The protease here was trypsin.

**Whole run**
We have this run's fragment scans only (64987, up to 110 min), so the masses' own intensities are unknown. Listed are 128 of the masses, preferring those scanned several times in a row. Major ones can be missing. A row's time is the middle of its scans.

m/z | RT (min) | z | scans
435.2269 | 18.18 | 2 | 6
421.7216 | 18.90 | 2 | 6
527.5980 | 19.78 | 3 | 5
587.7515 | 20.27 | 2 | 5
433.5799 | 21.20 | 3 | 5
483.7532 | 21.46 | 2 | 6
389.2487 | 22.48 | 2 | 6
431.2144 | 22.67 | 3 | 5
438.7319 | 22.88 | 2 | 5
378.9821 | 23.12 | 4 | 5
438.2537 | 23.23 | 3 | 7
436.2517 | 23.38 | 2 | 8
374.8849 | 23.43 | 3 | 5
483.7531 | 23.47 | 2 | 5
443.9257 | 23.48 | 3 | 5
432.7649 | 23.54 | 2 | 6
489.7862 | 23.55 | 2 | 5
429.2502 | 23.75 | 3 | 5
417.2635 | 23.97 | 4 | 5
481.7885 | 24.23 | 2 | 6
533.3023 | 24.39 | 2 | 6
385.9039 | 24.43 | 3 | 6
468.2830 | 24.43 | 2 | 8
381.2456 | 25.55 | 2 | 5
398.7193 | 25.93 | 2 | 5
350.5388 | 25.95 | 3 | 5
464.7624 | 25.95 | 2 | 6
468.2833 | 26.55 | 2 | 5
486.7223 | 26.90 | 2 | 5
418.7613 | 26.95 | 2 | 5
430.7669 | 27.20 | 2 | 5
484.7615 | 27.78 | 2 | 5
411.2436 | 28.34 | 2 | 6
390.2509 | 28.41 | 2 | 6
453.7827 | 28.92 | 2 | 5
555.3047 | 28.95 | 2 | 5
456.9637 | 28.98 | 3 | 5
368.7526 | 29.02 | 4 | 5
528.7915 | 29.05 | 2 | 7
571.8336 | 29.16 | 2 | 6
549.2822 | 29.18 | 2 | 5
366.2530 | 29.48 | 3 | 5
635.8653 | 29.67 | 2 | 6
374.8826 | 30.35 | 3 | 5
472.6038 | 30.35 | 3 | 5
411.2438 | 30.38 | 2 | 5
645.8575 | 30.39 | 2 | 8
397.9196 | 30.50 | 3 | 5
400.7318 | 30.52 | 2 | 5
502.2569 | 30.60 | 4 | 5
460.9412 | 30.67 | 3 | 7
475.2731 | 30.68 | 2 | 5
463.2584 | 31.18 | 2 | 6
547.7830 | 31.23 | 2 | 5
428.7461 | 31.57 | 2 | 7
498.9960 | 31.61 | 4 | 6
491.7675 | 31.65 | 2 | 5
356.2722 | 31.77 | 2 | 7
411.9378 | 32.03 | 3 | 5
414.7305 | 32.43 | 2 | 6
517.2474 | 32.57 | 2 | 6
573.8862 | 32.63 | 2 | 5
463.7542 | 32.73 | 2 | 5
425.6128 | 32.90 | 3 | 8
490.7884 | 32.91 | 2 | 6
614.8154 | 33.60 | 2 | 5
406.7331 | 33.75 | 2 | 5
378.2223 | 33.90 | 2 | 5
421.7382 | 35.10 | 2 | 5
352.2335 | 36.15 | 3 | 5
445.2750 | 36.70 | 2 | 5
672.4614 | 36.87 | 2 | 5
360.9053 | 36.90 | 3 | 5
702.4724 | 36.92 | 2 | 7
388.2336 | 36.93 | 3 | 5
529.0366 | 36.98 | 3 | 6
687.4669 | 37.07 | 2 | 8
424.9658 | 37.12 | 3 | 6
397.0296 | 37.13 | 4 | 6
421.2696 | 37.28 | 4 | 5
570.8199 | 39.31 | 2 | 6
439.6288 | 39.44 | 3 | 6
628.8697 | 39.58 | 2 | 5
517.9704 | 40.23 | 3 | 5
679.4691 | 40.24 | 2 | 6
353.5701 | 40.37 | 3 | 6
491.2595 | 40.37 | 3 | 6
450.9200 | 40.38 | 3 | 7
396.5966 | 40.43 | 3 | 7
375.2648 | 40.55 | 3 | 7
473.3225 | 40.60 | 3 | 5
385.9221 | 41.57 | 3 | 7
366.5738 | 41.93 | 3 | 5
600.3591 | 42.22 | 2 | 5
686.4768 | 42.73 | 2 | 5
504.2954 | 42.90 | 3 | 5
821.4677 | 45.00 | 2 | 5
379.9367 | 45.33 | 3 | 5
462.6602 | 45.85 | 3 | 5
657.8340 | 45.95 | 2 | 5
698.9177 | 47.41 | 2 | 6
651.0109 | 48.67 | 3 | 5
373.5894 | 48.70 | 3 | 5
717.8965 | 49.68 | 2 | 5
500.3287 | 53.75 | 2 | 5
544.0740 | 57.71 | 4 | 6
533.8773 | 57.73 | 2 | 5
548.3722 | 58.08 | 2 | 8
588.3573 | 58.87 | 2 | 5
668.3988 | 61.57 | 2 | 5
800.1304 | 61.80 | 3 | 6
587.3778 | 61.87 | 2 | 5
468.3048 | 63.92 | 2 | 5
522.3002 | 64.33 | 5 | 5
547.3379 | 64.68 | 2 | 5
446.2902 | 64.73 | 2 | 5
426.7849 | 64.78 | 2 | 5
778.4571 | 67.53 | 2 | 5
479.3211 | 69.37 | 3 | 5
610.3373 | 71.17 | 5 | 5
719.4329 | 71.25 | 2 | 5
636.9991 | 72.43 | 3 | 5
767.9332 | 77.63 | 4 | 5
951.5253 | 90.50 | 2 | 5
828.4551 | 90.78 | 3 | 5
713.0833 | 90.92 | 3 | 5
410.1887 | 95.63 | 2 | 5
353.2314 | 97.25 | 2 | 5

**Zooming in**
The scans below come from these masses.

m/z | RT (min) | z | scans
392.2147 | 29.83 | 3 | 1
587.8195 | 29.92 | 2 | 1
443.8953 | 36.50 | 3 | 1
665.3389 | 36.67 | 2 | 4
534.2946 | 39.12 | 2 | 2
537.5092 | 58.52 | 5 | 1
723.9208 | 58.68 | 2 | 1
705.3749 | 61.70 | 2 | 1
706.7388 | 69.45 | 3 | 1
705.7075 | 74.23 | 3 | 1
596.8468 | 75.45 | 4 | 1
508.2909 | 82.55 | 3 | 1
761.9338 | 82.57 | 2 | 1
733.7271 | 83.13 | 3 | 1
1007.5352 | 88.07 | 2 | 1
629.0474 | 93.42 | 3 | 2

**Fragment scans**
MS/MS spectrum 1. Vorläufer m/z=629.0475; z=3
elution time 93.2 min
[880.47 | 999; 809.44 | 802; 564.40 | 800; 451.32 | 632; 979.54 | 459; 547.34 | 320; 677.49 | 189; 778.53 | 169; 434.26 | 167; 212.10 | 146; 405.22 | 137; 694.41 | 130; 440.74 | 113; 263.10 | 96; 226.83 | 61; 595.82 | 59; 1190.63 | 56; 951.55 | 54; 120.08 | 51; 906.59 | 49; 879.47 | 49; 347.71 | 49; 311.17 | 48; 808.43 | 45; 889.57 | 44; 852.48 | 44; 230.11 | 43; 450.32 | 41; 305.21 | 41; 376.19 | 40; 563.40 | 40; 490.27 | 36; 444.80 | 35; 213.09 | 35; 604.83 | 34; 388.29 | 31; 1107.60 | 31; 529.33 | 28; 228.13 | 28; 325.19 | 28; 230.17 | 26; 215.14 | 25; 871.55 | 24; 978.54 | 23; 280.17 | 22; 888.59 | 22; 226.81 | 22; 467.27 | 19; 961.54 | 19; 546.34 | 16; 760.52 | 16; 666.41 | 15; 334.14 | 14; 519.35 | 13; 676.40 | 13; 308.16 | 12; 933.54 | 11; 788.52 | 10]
Interpreted peaks: 451.32 -> y1; 564.40 -> y2; 677.49 -> y3; 778.53 -> y4; 906.59 -> y5; 434.26 -> b1; 547.34 -> b2; 694.41 -> b3; 809.44 -> b4; 880.47 -> b5; 979.54 -> b6; 1107.60 -> b7; 760.52 -> y4-H2O; 888.59 -> y5-H2O; 889.57 -> y5-NH3; 444.80 -> y5-H2O++; 529.33 -> b2-H2O; 676.40 -> b3-H2O; 961.54 -> b6-H2O; 1190.63 -> b8-H2O; 519.35 -> a2; 666.41 -> a3; 852.48 -> a5; 951.55 -> a6; 212.10 -> int. QT-H2O; 215.14 -> int. TL; 228.13 -> int. VQ; 230.11 -> int. QT; 263.10 -> int. FD; 334.14 -> int. FDA; 376.19 -> int. LFD; 120.08 -> F immonium; 305.21 -> tag ion
Suggested sequence: [+304.2071]-ELFDAVQTLLK[+304.2071]
P(correct): 0.99
Other possibilities: none

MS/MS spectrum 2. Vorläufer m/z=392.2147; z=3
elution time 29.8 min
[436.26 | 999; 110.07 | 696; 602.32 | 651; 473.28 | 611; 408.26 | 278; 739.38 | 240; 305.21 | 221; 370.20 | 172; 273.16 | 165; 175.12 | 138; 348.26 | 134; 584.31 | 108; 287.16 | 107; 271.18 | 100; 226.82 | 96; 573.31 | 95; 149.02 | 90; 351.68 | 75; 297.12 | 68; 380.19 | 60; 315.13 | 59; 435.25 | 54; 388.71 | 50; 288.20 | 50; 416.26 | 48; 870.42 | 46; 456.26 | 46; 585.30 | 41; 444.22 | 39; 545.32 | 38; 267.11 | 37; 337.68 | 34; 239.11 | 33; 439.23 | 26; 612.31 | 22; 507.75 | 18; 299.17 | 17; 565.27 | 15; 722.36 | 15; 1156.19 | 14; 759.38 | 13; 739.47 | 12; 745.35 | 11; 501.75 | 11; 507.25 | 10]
Interpreted peaks: 175.12 -> y1; 288.20 -> y2; 416.26 -> y3; 473.28 -> y4; 602.32 -> y5; 739.38 -> y6; 370.20 -> y6++; 436.26 -> b1; 573.31 -> b2; 287.16 -> b2++; 351.68 -> b3++; 759.38 -> b4; 380.19 -> b4++; 444.22 -> b5++; 271.18 -> y2-NH3; 456.26 -> y4-NH3; 584.31 -> y5-H2O; 585.30 -> y5-NH3; 722.36 -> y6-NH3; 408.26 -> a1; 545.32 -> a2; 239.11 -> int. HE-CO; 267.11 -> int. HE; 297.12 -> int. EGQ-H2O; 299.17 -> int. GQI; 315.13 -> int. EGQ; 110.07 -> H immonium; 305.21 -> tag ion
Suggested sequence: [+304.2071]-MHEGQIR
P(correct): 0.65
Other possibilities: [+304.2071]-MHEGQLR 0.35
I/L variants: identical fragment masses.

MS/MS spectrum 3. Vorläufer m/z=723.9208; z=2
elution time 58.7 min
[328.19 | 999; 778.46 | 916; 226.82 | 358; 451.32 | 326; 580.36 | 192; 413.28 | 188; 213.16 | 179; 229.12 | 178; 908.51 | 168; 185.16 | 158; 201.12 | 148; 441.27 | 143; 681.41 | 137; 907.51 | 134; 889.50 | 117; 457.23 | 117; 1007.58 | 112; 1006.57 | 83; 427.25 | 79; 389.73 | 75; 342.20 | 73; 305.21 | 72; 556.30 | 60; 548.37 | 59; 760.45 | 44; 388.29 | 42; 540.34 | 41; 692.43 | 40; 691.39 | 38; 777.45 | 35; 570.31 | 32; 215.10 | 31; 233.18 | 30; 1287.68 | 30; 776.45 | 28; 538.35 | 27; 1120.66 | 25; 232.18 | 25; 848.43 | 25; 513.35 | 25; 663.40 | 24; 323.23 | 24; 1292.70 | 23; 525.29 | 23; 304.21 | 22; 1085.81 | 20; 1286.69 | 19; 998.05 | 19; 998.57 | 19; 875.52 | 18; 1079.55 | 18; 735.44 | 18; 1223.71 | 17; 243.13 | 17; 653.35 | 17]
Interpreted peaks: 451.32 -> y1; 580.36 -> y2; 681.41 -> y3; 778.46 -> y4; 907.51 -> y5; 1006.57 -> y6; 213.16 -> b2; 328.19 -> b3; 441.27 -> b4; 540.34 -> b5; 663.40 -> y3-H2O; 760.45 -> y4-H2O; 889.50 -> y5-H2O; 185.16 -> a2; 413.28 -> a4; 201.12 -> int. DI-CO; 215.10 -> int. VD; 229.12 -> int. DI; 342.20 -> int. IVE; 427.25 -> int. VDIV; 457.23 -> int. DIVE; 305.21 -> tag ion
Suggested sequence: LVDIVEPTEK[+304.2071]
P(correct): 0.99
Other possibilities: none

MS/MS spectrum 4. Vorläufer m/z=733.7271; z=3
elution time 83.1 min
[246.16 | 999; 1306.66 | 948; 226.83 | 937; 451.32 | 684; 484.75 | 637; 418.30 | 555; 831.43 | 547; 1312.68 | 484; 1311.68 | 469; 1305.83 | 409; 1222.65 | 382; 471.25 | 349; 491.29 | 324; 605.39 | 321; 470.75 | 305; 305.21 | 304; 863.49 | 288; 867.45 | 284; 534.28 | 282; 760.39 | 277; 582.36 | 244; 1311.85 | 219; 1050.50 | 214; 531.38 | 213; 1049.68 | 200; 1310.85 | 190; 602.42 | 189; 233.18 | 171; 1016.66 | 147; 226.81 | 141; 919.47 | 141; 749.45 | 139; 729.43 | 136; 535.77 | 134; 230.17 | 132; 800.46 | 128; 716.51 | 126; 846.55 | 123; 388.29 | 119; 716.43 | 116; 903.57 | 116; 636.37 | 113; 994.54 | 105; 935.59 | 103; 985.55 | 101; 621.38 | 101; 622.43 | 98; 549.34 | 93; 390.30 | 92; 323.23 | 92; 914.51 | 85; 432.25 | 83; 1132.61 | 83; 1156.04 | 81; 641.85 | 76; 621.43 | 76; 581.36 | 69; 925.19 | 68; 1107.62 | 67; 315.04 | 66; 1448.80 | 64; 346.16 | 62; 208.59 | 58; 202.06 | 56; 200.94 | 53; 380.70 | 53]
Interpreted peaks: 451.32 -> y1; 582.36 -> y2; 729.43 -> y3; 800.46 -> y4; 914.51 -> y5; 985.55 -> y6; 1132.61 -> y7; 491.29 -> b1; 760.39 -> b4; 831.43 -> b5; 484.75 -> b6++; 534.28 -> b7++; 305.21 -> tag ion
Suggested sequence: [+304.2071]-WPGDAHVFANAFMK[+304.2071]
P(correct): 0.99
Other possibilities: none

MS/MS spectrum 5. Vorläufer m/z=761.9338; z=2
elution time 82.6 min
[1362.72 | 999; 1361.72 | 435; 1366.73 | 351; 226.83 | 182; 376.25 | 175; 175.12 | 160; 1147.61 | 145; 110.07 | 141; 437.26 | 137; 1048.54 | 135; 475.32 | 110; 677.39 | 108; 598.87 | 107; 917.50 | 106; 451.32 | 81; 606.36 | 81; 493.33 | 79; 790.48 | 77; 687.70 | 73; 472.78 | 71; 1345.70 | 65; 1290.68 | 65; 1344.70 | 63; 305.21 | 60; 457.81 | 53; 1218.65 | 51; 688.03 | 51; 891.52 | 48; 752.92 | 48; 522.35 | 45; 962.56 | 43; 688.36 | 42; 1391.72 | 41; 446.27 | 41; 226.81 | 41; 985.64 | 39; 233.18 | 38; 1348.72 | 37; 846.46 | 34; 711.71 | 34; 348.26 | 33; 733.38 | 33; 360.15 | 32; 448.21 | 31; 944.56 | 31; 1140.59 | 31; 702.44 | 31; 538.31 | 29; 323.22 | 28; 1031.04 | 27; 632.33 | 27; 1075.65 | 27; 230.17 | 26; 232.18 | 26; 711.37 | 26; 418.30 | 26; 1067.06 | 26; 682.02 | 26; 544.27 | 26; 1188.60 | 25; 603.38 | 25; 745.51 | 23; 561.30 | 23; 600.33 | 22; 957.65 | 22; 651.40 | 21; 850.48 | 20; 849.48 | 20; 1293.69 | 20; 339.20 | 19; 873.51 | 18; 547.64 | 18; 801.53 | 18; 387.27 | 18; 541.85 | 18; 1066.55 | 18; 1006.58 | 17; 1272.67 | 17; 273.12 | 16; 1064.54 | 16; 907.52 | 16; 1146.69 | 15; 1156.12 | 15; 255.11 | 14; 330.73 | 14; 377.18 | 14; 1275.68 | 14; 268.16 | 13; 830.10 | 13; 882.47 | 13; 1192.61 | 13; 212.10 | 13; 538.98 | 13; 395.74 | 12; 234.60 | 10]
Interpreted peaks: 175.12 -> y1; 377.18 -> y3; 448.21 -> y4; 561.30 -> y5; 632.33 -> y6; 733.38 -> y7; 846.46 -> y8; 917.50 -> y9; 1048.54 -> y10; 1147.61 -> y11; 376.25 -> b1; 475.32 -> b2; 606.36 -> b3; 677.39 -> b4; 790.48 -> b5; 891.52 -> b6; 962.56 -> b7; 1075.65 -> b8; 1146.69 -> b9; 273.12 -> y2-NH3; 360.15 -> y3-NH3; 544.27 -> y5-NH3; 873.51 -> b6-H2O; 944.56 -> b7-H2O; 348.26 -> a1; 752.92 -> prec-H2O++; 305.21 -> tag ion
Suggested sequence: [+304.2071]-AVMALTALASDR
P(correct): 0.99
Other possibilities: none

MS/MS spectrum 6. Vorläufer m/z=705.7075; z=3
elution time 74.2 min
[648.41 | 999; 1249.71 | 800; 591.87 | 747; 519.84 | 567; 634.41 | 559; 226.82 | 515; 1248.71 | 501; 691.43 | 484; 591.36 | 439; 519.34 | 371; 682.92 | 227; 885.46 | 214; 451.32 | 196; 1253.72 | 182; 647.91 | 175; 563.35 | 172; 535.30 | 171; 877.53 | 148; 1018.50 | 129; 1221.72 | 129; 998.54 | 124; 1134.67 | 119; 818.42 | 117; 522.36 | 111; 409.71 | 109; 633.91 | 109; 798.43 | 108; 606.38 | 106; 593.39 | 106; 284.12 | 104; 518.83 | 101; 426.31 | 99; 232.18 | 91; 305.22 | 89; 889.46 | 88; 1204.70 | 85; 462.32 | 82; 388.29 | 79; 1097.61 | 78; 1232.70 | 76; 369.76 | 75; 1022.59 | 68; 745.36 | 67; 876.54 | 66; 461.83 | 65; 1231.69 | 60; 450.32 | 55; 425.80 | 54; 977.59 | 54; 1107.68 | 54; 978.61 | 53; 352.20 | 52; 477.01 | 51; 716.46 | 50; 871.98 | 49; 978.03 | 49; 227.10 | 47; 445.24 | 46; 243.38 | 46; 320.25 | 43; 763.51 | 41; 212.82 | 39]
Interpreted peaks: 798.43 -> y6; 885.46 -> y7; 998.54 -> y8; 1097.61 -> y9; 535.30 -> b2; 818.42 -> b5; 889.46 -> b6; 1018.50 -> b7; 305.22 -> tag ion
Suggested sequence: [+304.2071]-ETPADAEVISHQ[+0.9840]LMLR
P(correct): 0.85
Other possibilities: none

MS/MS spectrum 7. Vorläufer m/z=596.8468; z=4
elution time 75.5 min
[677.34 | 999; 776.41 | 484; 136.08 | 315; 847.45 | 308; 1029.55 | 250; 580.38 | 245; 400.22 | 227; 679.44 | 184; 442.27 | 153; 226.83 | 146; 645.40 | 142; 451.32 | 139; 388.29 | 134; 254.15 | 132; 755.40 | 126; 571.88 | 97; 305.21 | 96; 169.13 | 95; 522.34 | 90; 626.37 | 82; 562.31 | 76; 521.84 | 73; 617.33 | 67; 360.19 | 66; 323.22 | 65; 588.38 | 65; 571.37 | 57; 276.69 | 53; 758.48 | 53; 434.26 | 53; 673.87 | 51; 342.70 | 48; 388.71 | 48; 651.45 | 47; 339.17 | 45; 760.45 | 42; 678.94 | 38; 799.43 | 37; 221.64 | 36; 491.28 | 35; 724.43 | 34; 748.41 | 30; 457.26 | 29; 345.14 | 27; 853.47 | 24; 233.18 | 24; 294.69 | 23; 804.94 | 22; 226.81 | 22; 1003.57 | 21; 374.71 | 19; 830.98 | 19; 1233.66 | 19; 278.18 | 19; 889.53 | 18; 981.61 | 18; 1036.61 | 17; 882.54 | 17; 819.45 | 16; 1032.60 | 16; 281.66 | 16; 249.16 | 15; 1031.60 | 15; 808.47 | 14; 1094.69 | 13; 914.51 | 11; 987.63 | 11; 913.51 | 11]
Interpreted peaks: 451.32 -> y1; 588.38 -> y2; 294.69 -> y2++; 645.40 -> y3; 758.48 -> y4; 889.53 -> y5; 1003.57 -> y6; 1233.66 -> y8; 617.33 -> y8++; 673.87 -> y9++; 755.40 -> y10++; 804.94 -> y11++; 853.47 -> y12++; 580.38 -> b2; 679.44 -> b3; 651.45 -> a3; 345.14 -> int. TEN; 360.19 -> int. PVY; 136.08 -> Y immonium; 305.21 -> tag ion
Suggested sequence: K[+304.2071]FVPVYITENMIGHK[+304.2071]
P(correct): 0.95
Other possibilities: none

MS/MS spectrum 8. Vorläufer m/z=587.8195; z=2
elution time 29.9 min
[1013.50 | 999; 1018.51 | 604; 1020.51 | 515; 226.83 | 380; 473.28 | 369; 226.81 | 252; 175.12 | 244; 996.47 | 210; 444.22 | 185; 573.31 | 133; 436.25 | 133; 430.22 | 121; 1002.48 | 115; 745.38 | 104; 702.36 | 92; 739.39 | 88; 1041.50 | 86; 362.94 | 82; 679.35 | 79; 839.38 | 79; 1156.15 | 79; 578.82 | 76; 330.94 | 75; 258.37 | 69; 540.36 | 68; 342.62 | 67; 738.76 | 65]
Interpreted peaks: 175.12 -> y1; 473.28 -> y4; 739.39 -> y6; 436.25 -> b1; 573.31 -> b2; 702.36 -> b3; 444.22 -> b5++; 578.82 -> prec-H2O++
Suggested sequence: [+304.2071]-MHEGQIR
P(correct): 0.60
Other possibilities: [+304.2071]-MHEGQLR 0.35
I/L variants: identical fragment masses.

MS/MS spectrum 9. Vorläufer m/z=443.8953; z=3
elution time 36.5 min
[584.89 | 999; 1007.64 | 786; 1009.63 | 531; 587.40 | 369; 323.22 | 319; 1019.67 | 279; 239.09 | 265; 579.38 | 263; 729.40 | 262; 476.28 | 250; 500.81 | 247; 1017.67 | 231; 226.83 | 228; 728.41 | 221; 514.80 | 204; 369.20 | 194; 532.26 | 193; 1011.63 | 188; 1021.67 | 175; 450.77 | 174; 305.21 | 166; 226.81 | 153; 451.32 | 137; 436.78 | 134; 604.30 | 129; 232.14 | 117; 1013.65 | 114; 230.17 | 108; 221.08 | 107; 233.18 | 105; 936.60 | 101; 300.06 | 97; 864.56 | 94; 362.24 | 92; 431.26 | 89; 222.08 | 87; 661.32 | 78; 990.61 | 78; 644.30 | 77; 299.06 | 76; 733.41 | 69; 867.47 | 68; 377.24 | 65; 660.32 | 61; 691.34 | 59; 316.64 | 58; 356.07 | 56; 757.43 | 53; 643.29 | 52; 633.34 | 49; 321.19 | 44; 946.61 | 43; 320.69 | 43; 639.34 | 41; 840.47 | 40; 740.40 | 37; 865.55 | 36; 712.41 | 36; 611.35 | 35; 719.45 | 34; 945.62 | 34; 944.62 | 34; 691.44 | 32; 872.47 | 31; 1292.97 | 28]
Interpreted peaks: 604.30 -> y5; 691.34 -> y6; 362.24 -> b1; 476.28 -> b2; 639.34 -> b3; 611.35 -> a3; 305.21 -> tag ion
Suggested sequence: [+304.2071]-GNYSSDLNR
P(correct): 0.90
Other possibilities: none

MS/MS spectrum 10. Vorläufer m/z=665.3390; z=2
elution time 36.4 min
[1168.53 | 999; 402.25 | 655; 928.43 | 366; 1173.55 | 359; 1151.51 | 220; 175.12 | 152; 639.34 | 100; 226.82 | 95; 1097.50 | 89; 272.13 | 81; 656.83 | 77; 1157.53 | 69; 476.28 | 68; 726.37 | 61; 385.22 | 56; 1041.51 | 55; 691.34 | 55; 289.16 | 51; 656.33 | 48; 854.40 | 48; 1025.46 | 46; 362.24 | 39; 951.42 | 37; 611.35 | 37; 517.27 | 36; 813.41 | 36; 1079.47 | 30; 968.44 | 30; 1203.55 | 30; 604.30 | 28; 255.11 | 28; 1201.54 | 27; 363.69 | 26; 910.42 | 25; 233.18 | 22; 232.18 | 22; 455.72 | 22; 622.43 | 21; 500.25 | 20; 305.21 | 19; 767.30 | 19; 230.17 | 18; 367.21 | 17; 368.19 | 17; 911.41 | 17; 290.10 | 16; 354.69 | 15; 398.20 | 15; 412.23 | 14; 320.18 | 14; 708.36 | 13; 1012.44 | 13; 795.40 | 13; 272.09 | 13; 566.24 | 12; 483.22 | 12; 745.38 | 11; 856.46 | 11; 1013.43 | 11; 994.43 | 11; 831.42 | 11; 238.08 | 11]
Same neutral mass as scan 9, in a different charge state and at about the same time. Shared peaks include scan 9's b1, b2, b3, y5 and y6.
Interpreted peaks: 175.12 -> y1; 289.16 -> y2; 402.25 -> y3; 517.27 -> y4; 604.30 -> y5; 691.34 -> y6; 854.40 -> y7; 968.44 -> y8; 362.24 -> b1; 476.28 -> b2; 639.34 -> b3; 726.37 -> b4; 813.41 -> b5; 928.43 -> b6; 1041.51 -> b7; 272.13 -> y2-NH3; 385.22 -> y3-NH3; 500.25 -> y4-NH3; 951.42 -> y8-NH3; 708.36 -> b4-H2O; 795.40 -> b5-H2O; 910.42 -> b6-H2O; 911.41 -> b6-NH3; 611.35 -> a3; 656.33 -> prec-H2O++; 656.83 -> prec-NH3++; 272.09 -> int. SSD-H2O; 290.10 -> int. SSD; 305.21 -> tag ion
Suggested sequence: [+304.2071]-GNYSSDLNR
P(correct): 0.99
Other possibilities: none

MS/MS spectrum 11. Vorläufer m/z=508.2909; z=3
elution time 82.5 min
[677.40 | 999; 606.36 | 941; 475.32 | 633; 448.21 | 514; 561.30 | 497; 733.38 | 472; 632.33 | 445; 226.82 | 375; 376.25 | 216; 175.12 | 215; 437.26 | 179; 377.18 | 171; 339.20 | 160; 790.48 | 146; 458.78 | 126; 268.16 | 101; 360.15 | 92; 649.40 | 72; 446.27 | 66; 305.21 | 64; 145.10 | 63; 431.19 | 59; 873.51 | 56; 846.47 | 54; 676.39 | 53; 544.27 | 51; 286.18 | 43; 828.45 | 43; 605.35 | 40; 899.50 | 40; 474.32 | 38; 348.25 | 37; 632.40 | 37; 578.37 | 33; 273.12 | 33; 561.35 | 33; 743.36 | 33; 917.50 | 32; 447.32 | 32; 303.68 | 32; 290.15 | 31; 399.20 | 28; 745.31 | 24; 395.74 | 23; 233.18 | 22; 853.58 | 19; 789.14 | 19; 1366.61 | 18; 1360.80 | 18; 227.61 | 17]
The same neutral mass as scan 5, in a different charge state and at about the same time. Shared peaks include scan 5's y1, y3, y4, y5, y6, y7, y8 and y9.
Interpreted peaks: 175.12 -> y1; 290.15 -> y2; 377.18 -> y3; 448.21 -> y4; 561.30 -> y5; 632.33 -> y6; 733.38 -> y7; 846.47 -> y8; 917.50 -> y9; 376.25 -> b1; 475.32 -> b2; 606.36 -> b3; 677.40 -> b4; 790.48 -> b5; 273.12 -> y2-NH3; 360.15 -> y3-NH3; 431.19 -> y4-NH3; 544.27 -> y5-NH3; 828.45 -> y8-H2O; 899.50 -> y9-H2O; 873.51 -> b6-H2O; 348.25 -> a1; 447.32 -> a2; 578.37 -> a3; 649.40 -> a4; 268.16 -> int. ALT-H2O; 286.18 -> int. ALT; 305.21 -> tag ion
Suggested sequence: [+304.2071]-AVMALTALASDR
P(correct): 0.99
Other possibilities: none

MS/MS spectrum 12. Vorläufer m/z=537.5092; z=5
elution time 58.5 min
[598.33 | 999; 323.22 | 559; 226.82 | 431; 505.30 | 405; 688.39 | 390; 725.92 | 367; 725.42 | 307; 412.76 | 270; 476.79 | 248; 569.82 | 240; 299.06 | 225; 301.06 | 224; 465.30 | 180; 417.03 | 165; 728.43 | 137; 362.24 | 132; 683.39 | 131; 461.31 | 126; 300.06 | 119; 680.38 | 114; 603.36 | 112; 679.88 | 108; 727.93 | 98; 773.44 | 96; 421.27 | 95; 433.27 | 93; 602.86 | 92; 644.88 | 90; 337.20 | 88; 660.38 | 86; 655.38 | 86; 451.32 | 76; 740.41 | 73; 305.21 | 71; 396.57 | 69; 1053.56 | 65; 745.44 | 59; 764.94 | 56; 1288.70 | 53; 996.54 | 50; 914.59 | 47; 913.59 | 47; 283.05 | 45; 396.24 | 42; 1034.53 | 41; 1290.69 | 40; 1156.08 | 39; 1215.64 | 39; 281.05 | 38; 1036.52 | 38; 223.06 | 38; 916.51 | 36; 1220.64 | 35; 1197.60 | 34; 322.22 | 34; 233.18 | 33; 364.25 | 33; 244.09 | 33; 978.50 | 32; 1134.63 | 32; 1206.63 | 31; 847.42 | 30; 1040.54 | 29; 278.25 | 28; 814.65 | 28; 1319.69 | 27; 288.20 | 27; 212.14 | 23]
Interpreted peaks: no assignments
Suggested sequence: unknown

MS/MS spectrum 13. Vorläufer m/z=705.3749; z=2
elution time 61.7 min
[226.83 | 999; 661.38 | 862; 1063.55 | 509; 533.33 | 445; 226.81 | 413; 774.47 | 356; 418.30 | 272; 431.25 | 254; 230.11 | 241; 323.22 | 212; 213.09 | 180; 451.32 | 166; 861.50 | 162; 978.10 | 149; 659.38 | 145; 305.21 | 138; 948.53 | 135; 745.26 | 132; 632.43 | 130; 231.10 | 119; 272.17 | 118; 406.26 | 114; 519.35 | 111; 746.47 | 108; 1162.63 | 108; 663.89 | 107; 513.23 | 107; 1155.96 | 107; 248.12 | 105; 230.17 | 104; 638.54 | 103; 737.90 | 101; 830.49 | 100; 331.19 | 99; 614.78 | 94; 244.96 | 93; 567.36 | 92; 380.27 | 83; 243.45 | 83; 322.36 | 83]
Interpreted peaks: 248.12 -> y2; 418.30 -> b1; 533.33 -> b2; 661.38 -> b3; 774.47 -> b4; 861.50 -> b5; 948.53 -> b6; 1063.55 -> b7; 1162.63 -> b8; 230.11 -> y2-H2O; 231.10 -> y2-NH3; 746.47 -> a4; 305.21 -> tag ion
Suggested sequence: [+304.2071]-IDQLSSDVQT
P(correct): 0.99
Other possibilities: none

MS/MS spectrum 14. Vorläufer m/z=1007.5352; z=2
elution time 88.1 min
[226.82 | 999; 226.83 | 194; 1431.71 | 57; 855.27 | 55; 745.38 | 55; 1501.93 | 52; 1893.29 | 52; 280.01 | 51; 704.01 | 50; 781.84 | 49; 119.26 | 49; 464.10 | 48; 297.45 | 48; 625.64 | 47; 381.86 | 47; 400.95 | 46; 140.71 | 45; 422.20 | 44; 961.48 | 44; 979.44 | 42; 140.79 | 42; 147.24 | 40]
Interpreted peaks: no assignments
Suggested sequence: unidentified

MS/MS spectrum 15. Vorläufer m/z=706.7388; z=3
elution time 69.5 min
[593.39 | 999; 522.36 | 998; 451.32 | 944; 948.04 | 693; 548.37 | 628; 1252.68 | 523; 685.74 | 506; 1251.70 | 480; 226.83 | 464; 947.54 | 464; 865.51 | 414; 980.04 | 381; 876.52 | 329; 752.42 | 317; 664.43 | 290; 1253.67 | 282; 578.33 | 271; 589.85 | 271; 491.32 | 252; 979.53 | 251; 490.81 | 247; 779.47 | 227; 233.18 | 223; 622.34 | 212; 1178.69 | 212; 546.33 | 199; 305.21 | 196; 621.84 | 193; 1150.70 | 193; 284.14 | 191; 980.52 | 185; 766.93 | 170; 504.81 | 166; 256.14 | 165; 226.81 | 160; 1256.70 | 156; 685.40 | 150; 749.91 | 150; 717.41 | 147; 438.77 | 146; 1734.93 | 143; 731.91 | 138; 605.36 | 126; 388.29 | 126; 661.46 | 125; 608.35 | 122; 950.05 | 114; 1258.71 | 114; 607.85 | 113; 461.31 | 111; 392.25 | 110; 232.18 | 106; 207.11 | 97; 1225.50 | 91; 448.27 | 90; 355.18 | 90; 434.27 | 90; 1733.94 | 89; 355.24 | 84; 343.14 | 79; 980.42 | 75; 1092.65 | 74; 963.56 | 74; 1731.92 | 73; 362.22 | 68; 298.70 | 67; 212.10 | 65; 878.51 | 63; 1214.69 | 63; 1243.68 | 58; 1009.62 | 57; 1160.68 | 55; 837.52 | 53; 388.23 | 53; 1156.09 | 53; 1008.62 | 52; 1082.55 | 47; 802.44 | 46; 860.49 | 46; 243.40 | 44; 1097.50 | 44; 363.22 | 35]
Interpreted peaks: 451.32 -> y1; 522.36 -> y2; 593.39 -> y3; 779.47 -> y4; 876.52 -> y5; 438.77 -> y5++; 963.56 -> y6; 448.27 -> b5++; 1008.62 -> b6; 504.81 -> b6++; 578.33 -> b7++; 621.84 -> b8++; 878.51 -> b5-NH3; 1178.69 -> b8-CH4SO; 685.40 -> prec-CH4SO+++; 355.18 -> int. PWA; 305.21 -> tag ion; 622.34 -> b8++ isotope; 1009.62 -> b6 isotope
Suggested sequence: [+304.2071]-RYLGTIM[+15.9949]SPWAAK[+304.2071]
P(correct): 0.99
Other possibilities: none

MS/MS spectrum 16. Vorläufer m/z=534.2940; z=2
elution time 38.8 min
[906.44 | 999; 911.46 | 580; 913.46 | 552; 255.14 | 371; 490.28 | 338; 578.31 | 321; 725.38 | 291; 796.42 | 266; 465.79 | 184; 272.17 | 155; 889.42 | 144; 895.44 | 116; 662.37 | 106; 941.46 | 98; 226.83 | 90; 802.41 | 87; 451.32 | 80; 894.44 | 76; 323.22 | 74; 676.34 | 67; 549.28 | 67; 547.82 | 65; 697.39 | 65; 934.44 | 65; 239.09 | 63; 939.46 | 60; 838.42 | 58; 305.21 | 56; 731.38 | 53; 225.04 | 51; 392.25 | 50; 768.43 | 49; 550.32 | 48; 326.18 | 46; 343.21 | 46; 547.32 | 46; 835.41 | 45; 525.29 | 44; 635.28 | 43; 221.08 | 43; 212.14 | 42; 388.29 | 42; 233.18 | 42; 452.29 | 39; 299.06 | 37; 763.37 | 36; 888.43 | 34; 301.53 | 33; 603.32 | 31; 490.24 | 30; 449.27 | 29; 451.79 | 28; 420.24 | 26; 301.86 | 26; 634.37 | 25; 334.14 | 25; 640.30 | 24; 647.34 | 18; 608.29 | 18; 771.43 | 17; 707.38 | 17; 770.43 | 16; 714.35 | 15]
Interpreted peaks: 272.17 -> y2; 343.21 -> y3; 490.28 -> y4; 676.34 -> y6; 392.25 -> b1; 449.27 -> b2; 578.31 -> b3; 725.38 -> b4; 796.42 -> b5; 255.14 -> y2-NH3; 326.18 -> y3-NH3; 550.32 -> a3; 697.39 -> a4; 525.29 -> prec-H2O++; 334.14 -> int. GEF; 305.21 -> tag ion
Suggested sequence: [+304.2071]-SGEFAPR
P(correct): 0.98
Other possibilities: none

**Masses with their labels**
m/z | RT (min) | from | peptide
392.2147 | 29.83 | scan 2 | [+304.2071]-MHEGQIR (I or L uncertain)
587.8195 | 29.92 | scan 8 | [+304.2071]-MHEGQIR (I or L uncertain)
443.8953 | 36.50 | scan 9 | [+304.2071]-GNYSSDLNR
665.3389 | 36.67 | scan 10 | [+304.2071]-GNYSSDLNR
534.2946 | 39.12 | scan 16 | [+304.2071]-SGEFAPR
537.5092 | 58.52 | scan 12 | no label
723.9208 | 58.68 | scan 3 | LVDIVEPTEK[+304.2071]
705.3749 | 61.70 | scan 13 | [+304.2071]-IDQLSSDVQT
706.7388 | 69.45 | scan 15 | [+304.2071]-RYLGTIM[+15.9949]SPWAAK[+304.2071]
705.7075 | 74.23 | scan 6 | [+304.2071]-ETPADAEVISHQ[+0.9840]LMLR
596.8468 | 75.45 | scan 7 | K[+304.2071]FVPVYITENMIGHK[+304.2071]
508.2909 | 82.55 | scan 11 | [+304.2071]-AVMALTALASDR
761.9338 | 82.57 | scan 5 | [+304.2071]-AVMALTALASDR
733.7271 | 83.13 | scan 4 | [+304.2071]-WPGDAHVFANAFMK[+304.2071]
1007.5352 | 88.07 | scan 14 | no label
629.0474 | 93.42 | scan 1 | [+304.2071]-ELFDAVQTLLK[+304.2071]